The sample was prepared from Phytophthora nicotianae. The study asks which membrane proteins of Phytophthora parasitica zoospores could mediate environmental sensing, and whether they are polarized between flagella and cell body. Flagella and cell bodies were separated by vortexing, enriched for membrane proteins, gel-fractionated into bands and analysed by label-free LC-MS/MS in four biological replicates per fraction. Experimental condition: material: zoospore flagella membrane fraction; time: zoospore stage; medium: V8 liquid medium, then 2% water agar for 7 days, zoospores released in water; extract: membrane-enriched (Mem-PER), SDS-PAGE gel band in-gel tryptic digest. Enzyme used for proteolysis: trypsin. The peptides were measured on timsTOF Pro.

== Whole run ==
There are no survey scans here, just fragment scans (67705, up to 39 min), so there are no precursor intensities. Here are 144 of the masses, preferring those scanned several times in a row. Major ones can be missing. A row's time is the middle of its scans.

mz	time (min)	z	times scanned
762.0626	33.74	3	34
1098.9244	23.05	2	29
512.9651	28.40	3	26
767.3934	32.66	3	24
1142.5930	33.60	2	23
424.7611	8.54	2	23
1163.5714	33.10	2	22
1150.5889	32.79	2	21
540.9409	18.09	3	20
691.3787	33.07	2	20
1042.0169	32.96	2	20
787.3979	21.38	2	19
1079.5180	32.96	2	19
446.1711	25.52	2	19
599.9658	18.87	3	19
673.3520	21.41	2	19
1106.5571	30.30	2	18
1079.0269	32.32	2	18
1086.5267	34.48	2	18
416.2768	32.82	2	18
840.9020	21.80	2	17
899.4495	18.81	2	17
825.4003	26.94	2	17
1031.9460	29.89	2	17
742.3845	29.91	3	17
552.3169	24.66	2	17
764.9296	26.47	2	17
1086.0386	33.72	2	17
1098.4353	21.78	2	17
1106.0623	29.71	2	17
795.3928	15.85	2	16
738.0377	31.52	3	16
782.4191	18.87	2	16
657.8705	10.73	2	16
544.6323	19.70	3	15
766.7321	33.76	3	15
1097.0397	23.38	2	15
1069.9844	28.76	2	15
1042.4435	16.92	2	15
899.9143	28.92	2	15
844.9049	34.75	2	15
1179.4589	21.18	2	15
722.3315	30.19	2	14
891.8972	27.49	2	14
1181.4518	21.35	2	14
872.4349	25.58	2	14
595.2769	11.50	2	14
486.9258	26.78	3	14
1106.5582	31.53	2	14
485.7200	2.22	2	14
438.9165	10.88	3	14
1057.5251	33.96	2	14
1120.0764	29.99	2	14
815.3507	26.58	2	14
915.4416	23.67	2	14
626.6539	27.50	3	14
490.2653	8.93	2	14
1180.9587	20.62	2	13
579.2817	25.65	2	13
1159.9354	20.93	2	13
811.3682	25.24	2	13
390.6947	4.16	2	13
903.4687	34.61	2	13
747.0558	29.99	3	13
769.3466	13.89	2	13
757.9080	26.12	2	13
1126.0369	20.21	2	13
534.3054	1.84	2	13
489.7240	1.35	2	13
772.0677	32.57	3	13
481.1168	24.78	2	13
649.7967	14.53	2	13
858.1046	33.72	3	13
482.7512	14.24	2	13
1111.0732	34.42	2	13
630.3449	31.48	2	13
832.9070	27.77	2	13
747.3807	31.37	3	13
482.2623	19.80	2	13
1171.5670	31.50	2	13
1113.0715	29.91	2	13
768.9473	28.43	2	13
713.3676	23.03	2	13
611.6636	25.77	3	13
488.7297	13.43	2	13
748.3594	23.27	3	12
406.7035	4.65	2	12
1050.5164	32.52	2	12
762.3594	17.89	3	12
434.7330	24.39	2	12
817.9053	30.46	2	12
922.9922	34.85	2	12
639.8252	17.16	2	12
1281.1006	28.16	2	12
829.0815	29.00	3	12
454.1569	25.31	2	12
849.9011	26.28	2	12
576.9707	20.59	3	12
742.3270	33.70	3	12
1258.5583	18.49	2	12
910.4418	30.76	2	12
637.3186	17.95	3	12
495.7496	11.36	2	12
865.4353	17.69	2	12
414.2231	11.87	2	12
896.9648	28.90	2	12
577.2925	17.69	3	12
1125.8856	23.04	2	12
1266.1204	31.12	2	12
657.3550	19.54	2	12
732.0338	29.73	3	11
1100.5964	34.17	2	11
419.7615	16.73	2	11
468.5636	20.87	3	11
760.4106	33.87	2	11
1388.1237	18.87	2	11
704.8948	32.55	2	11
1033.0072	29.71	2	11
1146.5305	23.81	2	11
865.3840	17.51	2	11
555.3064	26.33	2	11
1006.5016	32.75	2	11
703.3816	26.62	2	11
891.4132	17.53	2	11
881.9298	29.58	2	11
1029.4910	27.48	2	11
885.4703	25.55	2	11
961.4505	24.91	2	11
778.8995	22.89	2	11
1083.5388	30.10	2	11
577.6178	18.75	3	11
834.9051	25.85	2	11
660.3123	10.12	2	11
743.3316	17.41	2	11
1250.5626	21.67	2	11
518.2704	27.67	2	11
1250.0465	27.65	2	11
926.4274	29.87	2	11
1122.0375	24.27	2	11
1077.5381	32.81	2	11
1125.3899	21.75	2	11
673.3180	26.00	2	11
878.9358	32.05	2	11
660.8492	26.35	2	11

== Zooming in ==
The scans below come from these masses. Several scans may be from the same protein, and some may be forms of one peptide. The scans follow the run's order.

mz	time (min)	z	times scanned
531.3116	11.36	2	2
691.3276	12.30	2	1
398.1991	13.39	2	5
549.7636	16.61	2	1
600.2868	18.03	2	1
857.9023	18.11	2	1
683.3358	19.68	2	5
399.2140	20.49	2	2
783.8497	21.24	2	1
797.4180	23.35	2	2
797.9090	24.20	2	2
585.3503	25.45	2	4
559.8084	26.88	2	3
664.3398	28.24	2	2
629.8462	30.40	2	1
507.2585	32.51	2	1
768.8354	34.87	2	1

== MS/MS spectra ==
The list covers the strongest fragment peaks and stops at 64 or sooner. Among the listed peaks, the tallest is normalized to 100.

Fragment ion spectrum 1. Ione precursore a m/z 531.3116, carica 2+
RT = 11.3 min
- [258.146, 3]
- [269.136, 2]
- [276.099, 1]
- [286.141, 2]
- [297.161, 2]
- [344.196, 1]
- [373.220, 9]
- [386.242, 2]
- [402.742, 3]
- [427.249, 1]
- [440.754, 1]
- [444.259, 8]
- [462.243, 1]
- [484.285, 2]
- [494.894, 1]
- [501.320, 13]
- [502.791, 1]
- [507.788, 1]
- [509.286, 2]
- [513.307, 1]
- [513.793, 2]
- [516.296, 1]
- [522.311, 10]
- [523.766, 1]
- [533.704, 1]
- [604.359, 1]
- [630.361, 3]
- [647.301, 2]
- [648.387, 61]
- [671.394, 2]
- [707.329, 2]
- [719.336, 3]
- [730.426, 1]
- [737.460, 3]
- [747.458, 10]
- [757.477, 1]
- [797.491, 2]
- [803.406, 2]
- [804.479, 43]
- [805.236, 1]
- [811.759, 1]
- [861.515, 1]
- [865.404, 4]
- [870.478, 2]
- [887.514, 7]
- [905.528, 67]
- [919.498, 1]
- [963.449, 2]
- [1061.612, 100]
Ions assigned: 373.220 -> y3, 501.320 -> y4, 648.387 -> y5, 747.458 -> y6, 804.479 -> y7, 402.742 -> y7^2+, 905.528 -> y8, 502.791 -> y9^2+, 258.146 -> b3, 887.514 -> b9, 444.259 -> b9^2+, 484.285 -> y4-NH3, 730.426 -> y6-NH3, 297.161 -> b4-H2O, 671.394 -> b7-H2O, 870.478 -> b9-NH3, 522.311 -> prec-H2O^2+, 1061.612 -> prec
Leading candidate: GVTGVFKPTR
How sure: 99%

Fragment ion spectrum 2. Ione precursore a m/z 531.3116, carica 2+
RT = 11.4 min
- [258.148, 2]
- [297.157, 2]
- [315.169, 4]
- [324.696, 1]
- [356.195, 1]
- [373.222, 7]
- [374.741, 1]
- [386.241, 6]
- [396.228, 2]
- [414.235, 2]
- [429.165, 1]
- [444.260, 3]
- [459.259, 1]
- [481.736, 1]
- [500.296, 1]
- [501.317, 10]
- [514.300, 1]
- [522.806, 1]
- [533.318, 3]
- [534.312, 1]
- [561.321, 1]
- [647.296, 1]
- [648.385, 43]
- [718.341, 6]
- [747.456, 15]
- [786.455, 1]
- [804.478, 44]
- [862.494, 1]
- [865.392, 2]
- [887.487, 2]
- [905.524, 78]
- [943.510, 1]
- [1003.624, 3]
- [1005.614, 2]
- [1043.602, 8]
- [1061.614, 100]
Same precursor as scan 1 and at about the same time. Shared peaks include that scan's b3, b9^2+, y3, y4, y5, y6, y7 and y8.
Ions assigned: 373.222 -> y3, 501.317 -> y4, 648.385 -> y5, 324.696 -> y5^2+, 747.456 -> y6, 804.478 -> y7, 905.524 -> y8, 258.148 -> b3, 315.169 -> b4, 414.235 -> b5, 786.455 -> b8, 444.260 -> b9^2+, 356.195 -> y3-NH3, 297.157 -> b4-H2O, 396.228 -> b5-H2O, 386.241 -> a5, 1061.614 -> prec
Leading candidate: GVTGVFKPTR
How sure: 99%

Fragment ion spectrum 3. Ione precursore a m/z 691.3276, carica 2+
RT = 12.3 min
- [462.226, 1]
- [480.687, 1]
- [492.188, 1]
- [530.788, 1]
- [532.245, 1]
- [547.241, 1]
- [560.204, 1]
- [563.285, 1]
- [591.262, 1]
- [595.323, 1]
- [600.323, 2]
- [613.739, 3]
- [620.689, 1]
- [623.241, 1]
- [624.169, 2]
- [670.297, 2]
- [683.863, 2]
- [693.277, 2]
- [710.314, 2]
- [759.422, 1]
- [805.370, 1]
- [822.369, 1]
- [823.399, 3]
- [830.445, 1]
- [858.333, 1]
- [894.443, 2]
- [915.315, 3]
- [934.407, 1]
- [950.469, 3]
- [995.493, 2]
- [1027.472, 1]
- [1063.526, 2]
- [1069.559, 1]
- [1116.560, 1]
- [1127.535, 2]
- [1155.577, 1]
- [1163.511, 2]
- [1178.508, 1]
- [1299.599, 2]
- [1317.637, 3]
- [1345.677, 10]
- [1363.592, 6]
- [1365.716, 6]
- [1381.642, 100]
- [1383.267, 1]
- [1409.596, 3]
Ions assigned: 563.285 -> y7, 710.314 -> y8, 823.399 -> y9, 894.443 -> y10, 995.493 -> y11, 1178.508 -> b13, 693.277 -> y8-NH3, 830.445 -> y10-CH4SO
Leading candidate: PGTMTALM[Oxidation]GSSGAGK
How sure: 85%

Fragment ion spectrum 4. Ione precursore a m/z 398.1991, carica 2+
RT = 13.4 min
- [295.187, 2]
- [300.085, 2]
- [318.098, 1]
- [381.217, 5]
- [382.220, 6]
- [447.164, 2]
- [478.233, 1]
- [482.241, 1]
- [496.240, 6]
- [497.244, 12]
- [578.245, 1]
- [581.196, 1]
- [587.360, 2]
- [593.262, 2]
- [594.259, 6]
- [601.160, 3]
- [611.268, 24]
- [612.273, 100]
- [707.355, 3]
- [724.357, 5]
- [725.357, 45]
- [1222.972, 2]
Ions assigned: no ion series assigned
Leading candidate: unknown

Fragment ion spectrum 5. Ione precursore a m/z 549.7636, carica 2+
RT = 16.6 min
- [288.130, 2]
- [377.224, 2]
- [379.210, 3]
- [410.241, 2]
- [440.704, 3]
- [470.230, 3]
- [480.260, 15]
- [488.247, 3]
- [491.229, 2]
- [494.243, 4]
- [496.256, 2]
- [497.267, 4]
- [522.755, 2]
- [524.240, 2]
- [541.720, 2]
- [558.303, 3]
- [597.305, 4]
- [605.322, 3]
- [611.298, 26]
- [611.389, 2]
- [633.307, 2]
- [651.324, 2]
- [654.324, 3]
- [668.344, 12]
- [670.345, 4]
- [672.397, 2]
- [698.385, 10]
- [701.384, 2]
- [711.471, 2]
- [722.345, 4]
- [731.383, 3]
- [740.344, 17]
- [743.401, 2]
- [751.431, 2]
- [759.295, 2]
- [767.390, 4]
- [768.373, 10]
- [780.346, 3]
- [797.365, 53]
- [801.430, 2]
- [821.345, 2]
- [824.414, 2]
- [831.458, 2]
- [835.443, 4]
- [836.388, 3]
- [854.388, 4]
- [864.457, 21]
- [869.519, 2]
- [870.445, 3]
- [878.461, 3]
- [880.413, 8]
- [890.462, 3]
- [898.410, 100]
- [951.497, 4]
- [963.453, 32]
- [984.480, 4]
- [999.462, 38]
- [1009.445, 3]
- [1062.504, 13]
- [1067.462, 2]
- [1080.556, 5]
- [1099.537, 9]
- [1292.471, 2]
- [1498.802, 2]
Ions assigned: 379.210 -> y3, 480.260 -> y4, 611.298 -> y5, 740.344 -> y6, 797.365 -> y7, 898.410 -> y8, 999.462 -> y9, 780.346 -> y7-NH3, 880.413 -> y8-H2O, 440.704 -> y8-H2O^2+, 491.229 -> y9-H2O^2+, 470.230 -> b5-H2O
Leading candidate: VTTGEMTFGR
How sure: 90%

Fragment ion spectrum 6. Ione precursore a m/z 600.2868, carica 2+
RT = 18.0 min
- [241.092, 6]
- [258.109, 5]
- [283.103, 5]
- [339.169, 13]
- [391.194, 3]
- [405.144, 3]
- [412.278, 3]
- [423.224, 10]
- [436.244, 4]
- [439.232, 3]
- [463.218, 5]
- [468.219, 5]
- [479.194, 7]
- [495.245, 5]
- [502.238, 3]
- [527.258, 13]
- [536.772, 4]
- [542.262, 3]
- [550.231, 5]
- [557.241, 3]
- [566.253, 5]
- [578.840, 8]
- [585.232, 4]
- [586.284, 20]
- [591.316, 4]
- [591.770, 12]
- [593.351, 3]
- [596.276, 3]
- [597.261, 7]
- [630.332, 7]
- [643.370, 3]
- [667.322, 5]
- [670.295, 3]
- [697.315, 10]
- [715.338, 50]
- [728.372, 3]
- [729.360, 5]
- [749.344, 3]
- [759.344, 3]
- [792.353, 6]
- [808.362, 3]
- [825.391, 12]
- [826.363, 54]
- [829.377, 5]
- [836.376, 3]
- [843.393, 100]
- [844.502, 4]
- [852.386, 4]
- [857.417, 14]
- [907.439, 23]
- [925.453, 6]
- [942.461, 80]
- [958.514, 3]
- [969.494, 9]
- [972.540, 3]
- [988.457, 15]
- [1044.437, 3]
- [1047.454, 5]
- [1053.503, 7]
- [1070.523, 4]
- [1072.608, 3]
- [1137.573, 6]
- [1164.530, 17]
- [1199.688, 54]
Ions assigned: 423.224 -> y3, 586.284 -> y4, 715.338 -> y5, 843.393 -> y6, 942.461 -> y7, 1070.523 -> y8, 258.109 -> b2, 697.315 -> y5-H2O, 825.391 -> y6-H2O, 826.363 -> y6-NH3, 463.218 -> y7-NH3^2+, 1053.503 -> y8-NH3, 527.258 -> y8-NH3^2+, 339.169 -> b3-H2O, 596.276 -> b5-H2O, 597.261 -> b5-NH3, 759.344 -> b6-H2O, 591.770 -> prec-NH3^2+
Leading candidate: EQVQEYFEK
How sure: 99%

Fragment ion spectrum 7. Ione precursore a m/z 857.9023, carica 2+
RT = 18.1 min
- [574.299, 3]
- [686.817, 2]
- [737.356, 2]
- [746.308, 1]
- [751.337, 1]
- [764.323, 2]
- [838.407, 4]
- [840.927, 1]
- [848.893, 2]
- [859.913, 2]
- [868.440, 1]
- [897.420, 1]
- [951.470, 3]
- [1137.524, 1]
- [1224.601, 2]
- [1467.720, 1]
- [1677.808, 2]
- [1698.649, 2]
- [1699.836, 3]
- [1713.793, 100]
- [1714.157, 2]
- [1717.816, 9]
Ions assigned: 574.299 -> y5, 737.356 -> y6, 838.407 -> y7, 1224.601 -> y11, 764.323 -> b7, 746.308 -> b7-H2O, 848.893 -> prec-H2O^2+
Leading candidate: TIEM[Oxidation]SGEITYN[Deamidated]GVQR
How sure: 70%
Close rivals: TIEM[Oxidation]SGEITYNGVQ[Deamidated]R, probability 15%

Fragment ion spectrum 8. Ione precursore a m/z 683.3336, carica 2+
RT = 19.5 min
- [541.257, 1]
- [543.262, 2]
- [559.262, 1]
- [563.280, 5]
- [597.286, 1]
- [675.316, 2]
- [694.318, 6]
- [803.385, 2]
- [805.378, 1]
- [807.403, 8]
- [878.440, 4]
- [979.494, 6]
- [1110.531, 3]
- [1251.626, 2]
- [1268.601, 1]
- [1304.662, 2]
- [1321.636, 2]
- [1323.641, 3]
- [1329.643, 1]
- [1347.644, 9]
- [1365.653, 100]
Relative to scan 3, this peptide measures about 15.99 Da lighter. Recurring here: that scan's y7. Moved by the same mass: scan 3's y8 to 694.318, y9 to 807.403, y10 to 878.440, y11 to 979.494.
Ions assigned: 563.280 -> y7, 694.318 -> y8, 807.403 -> y9, 878.440 -> y10, 979.494 -> y11, 1110.531 -> y12, 1268.601 -> y14, 559.262 -> b6, 803.385 -> b8, 597.286 -> y13-H2O^2+, 1365.653 -> prec
Leading candidate: PGTMTALMGSSGAGK
How sure: 99%

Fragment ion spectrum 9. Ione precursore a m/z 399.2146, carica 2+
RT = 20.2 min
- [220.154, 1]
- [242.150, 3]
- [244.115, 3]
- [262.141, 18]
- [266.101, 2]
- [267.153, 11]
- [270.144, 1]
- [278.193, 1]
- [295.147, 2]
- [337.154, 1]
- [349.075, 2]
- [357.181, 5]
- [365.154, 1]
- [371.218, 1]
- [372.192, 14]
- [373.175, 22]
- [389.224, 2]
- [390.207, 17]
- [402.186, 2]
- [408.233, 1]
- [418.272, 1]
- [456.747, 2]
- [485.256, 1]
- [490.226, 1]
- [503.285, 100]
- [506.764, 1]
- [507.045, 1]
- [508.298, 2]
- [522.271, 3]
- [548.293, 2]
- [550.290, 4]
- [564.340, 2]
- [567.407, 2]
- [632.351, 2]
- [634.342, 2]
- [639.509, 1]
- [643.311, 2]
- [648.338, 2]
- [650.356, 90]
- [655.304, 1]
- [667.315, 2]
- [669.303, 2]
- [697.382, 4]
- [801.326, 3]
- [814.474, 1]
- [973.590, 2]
Ions assigned: no ion series assigned
Leading candidate: unidentified

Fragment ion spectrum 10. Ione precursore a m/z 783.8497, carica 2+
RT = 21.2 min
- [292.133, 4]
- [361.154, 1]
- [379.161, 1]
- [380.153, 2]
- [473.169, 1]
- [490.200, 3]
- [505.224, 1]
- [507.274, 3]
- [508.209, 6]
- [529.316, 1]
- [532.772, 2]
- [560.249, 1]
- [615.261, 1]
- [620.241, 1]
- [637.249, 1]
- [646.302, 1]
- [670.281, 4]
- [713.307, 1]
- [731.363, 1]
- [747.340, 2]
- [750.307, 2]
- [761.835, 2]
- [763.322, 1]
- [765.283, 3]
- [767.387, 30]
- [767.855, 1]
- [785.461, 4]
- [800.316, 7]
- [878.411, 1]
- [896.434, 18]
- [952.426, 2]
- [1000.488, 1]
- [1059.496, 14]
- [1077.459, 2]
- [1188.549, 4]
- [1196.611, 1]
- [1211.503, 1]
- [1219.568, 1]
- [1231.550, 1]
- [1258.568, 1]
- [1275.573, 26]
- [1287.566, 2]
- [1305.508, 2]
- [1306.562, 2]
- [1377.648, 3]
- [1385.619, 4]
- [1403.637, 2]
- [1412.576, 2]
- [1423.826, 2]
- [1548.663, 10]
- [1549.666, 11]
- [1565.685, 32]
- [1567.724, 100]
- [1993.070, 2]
Ions assigned: 507.274 -> y4, 767.387 -> y6, 896.434 -> y7, 1059.496 -> y8, 1188.549 -> y9, 1275.573 -> y10, 1403.637 -> y11, 292.133 -> b2, 379.161 -> b3, 508.209 -> b4, 800.316 -> b6, 878.411 -> y7-H2O, 1258.568 -> y10-NH3, 1385.619 -> y11-H2O, 361.154 -> b3-H2O, 490.200 -> b4-H2O
Leading candidate: YQSEYEPYGFQR
How sure: 99%

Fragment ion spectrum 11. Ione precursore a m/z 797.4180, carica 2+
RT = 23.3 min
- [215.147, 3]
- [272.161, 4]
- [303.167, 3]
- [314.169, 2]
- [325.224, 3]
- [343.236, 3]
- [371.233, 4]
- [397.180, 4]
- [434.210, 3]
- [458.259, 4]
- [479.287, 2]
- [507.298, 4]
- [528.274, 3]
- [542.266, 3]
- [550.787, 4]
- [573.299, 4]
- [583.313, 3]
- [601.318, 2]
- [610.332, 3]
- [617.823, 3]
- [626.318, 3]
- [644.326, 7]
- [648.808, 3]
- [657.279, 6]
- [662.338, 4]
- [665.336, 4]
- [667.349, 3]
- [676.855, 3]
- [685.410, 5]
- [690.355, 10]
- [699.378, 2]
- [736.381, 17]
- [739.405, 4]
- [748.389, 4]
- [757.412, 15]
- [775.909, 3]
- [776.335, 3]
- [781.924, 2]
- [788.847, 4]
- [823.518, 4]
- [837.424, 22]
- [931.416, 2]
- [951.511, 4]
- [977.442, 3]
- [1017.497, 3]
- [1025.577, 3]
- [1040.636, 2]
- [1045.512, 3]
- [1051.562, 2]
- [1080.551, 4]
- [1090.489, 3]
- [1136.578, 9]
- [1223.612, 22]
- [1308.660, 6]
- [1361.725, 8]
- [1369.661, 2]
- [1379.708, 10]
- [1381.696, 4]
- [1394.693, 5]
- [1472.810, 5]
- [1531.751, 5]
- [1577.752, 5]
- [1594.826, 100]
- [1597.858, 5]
Ions assigned: 573.299 -> y5, 736.381 -> y6, 837.424 -> y7, 1136.578 -> y10, 1223.612 -> y11, 1379.708 -> y13, 690.355 -> y13^2+, 272.161 -> b3, 371.233 -> b4, 458.259 -> b5, 644.326 -> b7, 757.412 -> b8, 626.318 -> b7-H2O, 739.405 -> b8-H2O, 343.236 -> a4
Leading candidate: TIGVSGEITYNGVQR
How sure: 99%

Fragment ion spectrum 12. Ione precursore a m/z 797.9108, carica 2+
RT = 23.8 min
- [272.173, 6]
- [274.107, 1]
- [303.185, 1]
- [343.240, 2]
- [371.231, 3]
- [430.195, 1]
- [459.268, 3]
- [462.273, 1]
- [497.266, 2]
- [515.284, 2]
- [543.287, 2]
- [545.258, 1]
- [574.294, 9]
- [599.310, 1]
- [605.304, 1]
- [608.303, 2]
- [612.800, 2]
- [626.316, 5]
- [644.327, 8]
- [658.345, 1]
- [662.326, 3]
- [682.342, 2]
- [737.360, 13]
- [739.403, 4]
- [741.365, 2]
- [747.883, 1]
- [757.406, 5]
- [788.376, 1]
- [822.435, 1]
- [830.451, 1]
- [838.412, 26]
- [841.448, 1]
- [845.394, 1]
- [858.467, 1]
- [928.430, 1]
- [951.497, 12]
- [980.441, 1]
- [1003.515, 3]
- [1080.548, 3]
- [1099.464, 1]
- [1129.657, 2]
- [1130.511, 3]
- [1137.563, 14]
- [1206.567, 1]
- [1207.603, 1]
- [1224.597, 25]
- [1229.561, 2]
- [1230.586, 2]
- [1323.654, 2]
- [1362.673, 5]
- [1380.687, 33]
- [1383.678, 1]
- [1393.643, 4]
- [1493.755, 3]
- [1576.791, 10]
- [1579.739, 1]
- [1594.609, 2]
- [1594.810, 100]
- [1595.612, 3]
Compared with scan 11, the neutral mass is about 0.99 Da heavier. Recurring here: that scan's b4, b7 and b8. Moved by the same mass: that scan's y5 to 574.294, y6 to 737.360, y7 to 838.412, y10 to 1137.563, y11 to 1224.597.
Ions assigned: 459.268 -> y4, 574.294 -> y5, 737.360 -> y6, 838.412 -> y7, 951.497 -> y8, 1080.548 -> y9, 1137.563 -> y10, 1224.597 -> y11, 612.800 -> y11^2+, 1323.654 -> y12, 662.326 -> y12^2+, 1380.687 -> y13, 1493.755 -> y14, 371.231 -> b4, 515.284 -> b6, 644.327 -> b7, 757.406 -> b8, 858.467 -> b9, 1206.567 -> y11-H2O, 1362.673 -> y13-H2O, 497.266 -> b6-H2O, 626.316 -> b7-H2O, 739.403 -> b8-H2O, 1003.515 -> b10-H2O, 1594.810 -> prec, 274.107 -> int. SGE
Leading candidate: TIGVSGEITYN[Deamidated]GVQR
How sure: 98%

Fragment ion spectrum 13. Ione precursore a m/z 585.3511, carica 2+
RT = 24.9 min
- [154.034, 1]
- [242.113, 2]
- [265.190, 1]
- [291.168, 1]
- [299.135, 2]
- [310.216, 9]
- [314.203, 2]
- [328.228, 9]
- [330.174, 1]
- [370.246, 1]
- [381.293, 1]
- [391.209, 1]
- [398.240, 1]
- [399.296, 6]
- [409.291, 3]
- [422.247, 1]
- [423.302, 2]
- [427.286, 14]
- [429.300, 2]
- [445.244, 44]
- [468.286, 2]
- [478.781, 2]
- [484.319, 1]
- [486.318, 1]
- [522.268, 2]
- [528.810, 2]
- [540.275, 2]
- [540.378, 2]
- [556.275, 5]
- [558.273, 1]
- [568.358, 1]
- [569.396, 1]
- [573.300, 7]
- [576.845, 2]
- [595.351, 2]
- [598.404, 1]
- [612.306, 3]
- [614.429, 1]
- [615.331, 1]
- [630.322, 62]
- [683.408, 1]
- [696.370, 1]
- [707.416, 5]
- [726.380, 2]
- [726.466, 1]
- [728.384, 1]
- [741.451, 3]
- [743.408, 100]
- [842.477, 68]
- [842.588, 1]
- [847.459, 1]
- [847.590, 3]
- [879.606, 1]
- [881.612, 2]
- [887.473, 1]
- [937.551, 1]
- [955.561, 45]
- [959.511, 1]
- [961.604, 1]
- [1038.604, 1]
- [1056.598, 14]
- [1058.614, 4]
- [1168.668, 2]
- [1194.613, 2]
Ions assigned: 291.168 -> y3, 445.244 -> y5, 573.300 -> y6, 630.322 -> y7, 743.408 -> y8, 842.477 -> y9, 955.561 -> y10, 1056.598 -> y11, 528.810 -> y11^2+, 328.228 -> b3, 427.286 -> b4, 540.378 -> b5, 330.174 -> y4-H2O, 556.275 -> y6-NH3, 612.306 -> y7-H2O, 726.380 -> y8-NH3, 937.551 -> y10-H2O, 1038.604 -> y11-H2O, 310.216 -> b3-H2O, 399.296 -> a4, 576.845 -> prec-NH3^2+, 242.113 -> int. PGS, 299.135 -> int. PGSG, 398.240 -> int. VLGQ
Leading candidate: ITLVLGQPGSGK
How sure: 99%

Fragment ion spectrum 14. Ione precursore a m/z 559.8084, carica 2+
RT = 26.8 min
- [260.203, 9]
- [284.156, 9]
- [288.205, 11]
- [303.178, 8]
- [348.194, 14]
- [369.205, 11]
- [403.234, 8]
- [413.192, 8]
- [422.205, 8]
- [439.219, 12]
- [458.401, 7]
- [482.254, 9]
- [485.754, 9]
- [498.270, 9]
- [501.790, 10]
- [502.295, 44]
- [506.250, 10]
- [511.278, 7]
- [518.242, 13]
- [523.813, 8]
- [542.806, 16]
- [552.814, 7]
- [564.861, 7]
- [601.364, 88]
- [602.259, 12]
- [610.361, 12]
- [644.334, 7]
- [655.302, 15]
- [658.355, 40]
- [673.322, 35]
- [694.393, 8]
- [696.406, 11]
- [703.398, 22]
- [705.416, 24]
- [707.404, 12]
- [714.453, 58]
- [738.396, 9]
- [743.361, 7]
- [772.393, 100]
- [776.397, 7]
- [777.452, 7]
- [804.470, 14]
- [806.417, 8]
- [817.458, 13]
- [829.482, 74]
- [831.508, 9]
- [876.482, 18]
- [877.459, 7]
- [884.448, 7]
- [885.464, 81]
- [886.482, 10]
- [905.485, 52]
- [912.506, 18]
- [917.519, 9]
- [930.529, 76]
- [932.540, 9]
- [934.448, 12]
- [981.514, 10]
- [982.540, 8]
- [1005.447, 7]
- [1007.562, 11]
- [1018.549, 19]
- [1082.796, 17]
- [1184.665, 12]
Ions assigned: 288.205 -> y2, 403.234 -> y3, 502.295 -> y4, 601.364 -> y5, 714.453 -> y6, 829.482 -> y7, 930.529 -> y8, 518.242 -> b5, 912.506 -> y8-H2O
Leading candidate: TSTDLVVDLR
How sure: 99%

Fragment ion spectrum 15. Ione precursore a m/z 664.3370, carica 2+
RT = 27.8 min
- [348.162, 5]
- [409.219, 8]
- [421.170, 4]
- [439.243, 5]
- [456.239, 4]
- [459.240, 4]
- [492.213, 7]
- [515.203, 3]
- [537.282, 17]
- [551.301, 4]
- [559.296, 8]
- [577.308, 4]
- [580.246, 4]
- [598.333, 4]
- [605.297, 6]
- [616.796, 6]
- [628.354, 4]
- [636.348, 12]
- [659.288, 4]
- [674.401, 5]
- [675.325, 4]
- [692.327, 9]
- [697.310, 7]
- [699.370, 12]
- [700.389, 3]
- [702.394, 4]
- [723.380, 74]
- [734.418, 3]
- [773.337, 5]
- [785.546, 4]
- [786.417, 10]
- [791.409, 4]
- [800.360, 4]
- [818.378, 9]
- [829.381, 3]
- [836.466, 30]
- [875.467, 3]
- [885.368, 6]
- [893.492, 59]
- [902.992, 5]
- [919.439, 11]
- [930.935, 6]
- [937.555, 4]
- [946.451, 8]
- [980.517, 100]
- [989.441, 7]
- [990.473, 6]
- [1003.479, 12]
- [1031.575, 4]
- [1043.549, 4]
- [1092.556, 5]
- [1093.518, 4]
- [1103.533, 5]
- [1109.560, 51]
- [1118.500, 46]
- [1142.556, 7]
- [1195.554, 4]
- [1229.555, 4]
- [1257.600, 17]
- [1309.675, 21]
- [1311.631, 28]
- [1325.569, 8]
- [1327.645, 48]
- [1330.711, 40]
Ions assigned: 409.219 -> y3, 537.282 -> y4, 636.348 -> y5, 723.380 -> y6, 836.466 -> y7, 893.492 -> y8, 980.517 -> y9, 1109.560 -> y10, 348.162 -> b3, 492.213 -> b5, 605.297 -> b6, 692.327 -> b7, 791.409 -> b8, 919.439 -> b9, 875.467 -> y8-H2O, 989.441 -> b10-NH3, 421.170 -> int. FESG
Leading candidate: AFESGLSVQSFR
How sure: 99%

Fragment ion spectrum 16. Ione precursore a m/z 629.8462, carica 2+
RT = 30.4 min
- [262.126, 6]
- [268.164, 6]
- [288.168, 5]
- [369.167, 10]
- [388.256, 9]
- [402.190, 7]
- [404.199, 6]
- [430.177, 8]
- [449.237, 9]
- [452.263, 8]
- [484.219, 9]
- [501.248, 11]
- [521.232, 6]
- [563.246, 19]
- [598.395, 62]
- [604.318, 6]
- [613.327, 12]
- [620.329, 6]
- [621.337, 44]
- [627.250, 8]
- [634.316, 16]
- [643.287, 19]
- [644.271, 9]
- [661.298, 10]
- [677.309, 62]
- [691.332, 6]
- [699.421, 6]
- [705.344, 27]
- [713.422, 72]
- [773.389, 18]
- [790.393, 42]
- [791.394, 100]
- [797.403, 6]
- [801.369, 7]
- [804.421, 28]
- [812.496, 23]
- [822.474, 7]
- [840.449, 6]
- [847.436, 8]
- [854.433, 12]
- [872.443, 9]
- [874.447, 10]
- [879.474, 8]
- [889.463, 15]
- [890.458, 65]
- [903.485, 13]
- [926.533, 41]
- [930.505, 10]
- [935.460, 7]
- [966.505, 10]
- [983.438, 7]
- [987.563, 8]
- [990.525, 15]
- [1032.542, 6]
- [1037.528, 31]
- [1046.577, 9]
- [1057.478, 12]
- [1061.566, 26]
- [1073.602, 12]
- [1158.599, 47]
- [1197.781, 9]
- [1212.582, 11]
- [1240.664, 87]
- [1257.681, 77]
Ions assigned: 521.232 -> y3, 634.316 -> y4, 705.344 -> y5, 804.421 -> y6, 903.485 -> y7, 990.525 -> y8, 1061.566 -> y9, 1158.599 -> y10, 268.164 -> b3, 879.474 -> b9-H2O, 620.329 -> prec-H2O^2+, 1257.681 -> prec
Leading candidate: VPASVVAIC[Carbamidomethyl]WR at M+1
How sure: 99%

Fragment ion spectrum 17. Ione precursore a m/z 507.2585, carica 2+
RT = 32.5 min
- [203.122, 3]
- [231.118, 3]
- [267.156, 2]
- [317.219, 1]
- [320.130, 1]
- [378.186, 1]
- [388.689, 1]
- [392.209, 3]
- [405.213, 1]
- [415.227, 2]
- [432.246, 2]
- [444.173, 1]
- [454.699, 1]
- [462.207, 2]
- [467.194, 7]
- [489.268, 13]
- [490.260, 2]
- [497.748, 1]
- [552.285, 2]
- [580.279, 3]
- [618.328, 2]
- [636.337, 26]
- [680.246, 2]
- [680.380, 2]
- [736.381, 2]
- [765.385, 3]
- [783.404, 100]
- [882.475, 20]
Ions assigned: 317.219 -> y3, 432.246 -> y4, 489.268 -> y5, 636.337 -> y6, 783.404 -> y7, 392.209 -> y7^2+, 882.475 -> y8, 231.118 -> b2, 378.186 -> b3, 618.328 -> y6-H2O, 203.122 -> a2, 467.194 -> int. FFGD
Leading candidate: MVFFGDLGK
How sure: 99%

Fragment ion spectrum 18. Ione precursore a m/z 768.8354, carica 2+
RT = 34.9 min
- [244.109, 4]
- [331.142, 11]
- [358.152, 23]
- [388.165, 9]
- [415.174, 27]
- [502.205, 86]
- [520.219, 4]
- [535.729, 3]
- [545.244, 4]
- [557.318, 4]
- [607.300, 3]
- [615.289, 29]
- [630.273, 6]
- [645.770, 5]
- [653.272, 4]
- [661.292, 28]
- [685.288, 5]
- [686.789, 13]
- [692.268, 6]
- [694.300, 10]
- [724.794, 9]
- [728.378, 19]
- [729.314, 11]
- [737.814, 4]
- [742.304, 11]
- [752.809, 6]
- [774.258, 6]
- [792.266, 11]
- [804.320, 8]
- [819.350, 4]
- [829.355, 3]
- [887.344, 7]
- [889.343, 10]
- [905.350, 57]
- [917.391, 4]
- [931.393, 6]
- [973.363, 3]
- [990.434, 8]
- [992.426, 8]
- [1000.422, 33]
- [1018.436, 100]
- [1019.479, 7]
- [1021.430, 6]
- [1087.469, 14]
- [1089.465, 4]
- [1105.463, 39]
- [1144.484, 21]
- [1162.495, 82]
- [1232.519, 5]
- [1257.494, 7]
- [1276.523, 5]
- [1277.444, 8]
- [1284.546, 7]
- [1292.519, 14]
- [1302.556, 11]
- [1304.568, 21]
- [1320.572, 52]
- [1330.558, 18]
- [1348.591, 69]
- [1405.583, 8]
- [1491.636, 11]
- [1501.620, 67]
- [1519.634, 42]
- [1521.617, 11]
Ions assigned: no ion series assigned
Leading candidate: unidentified

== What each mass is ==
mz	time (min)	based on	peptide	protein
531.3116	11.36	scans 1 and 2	GVTGVFKPTR	ABC transporter domain-containing protein (W2L5M2)
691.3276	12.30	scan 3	PGTMTALM[Oxidation]GSSGAGK	ABC transporter domain-containing protein (W2L5M2)
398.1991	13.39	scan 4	unassigned	-
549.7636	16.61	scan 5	VTTGEMTFGR	ABC transporter domain-containing protein (W2L5M2)
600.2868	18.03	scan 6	EQVQEYFEK	ABC transporter domain-containing protein (W2L5M2)
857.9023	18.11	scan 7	TIEM[Oxidation]SGEITYN[Deamidated]GVQR (site uncertain)	a variant or close relative of ABC transporter domain-containing protein (W2L5M2)
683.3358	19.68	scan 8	PGTMTALMGSSGAGK	ABC transporter domain-containing protein (W2L5M2)
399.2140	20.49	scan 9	unassigned	-
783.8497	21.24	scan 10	YQSEYEPYGFQR	EML-like first beta-propeller domain-containing protein (W2K238)
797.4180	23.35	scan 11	TIGVSGEITYNGVQR	ABC transporter domain-containing protein (W2L5M2)
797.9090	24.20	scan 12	TIGVSGEITYN[Deamidated]GVQR	ABC transporter domain-containing protein (W2L5M2)
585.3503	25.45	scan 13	ITLVLGQPGSGK	ABC transporter domain-containing protein (W2L5M2)
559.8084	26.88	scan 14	TSTDLVVDLR	EML-like first beta-propeller domain-containing protein (W2K238)
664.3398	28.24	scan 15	AFESGLSVQSFR	EML-like first beta-propeller domain-containing protein (W2K238)
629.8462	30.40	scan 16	VPASVVAIC[Carbamidomethyl]WR at M+1	EML-like first beta-propeller domain-containing protein (W2K238)
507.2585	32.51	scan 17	MVFFGDLGK	ABC transporter domain-containing protein (W2L5M2)
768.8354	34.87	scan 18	unassigned	-

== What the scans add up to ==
- Scans 1, 2, 3, 5, 6, 7, 8, 11, 12, 13 and 17: 8 peptides of ABC transporter domain-containing protein (L917_09000, W2L5M2) or of its close relatives.
- Scans 10, 14, 15 and 16: 4 peptides of EML-like first beta-propeller domain-containing protein (L917_20118, W2K238). These scans cover residues 553-575, 1080-1091 and 1316-1325 of its 1961 residues.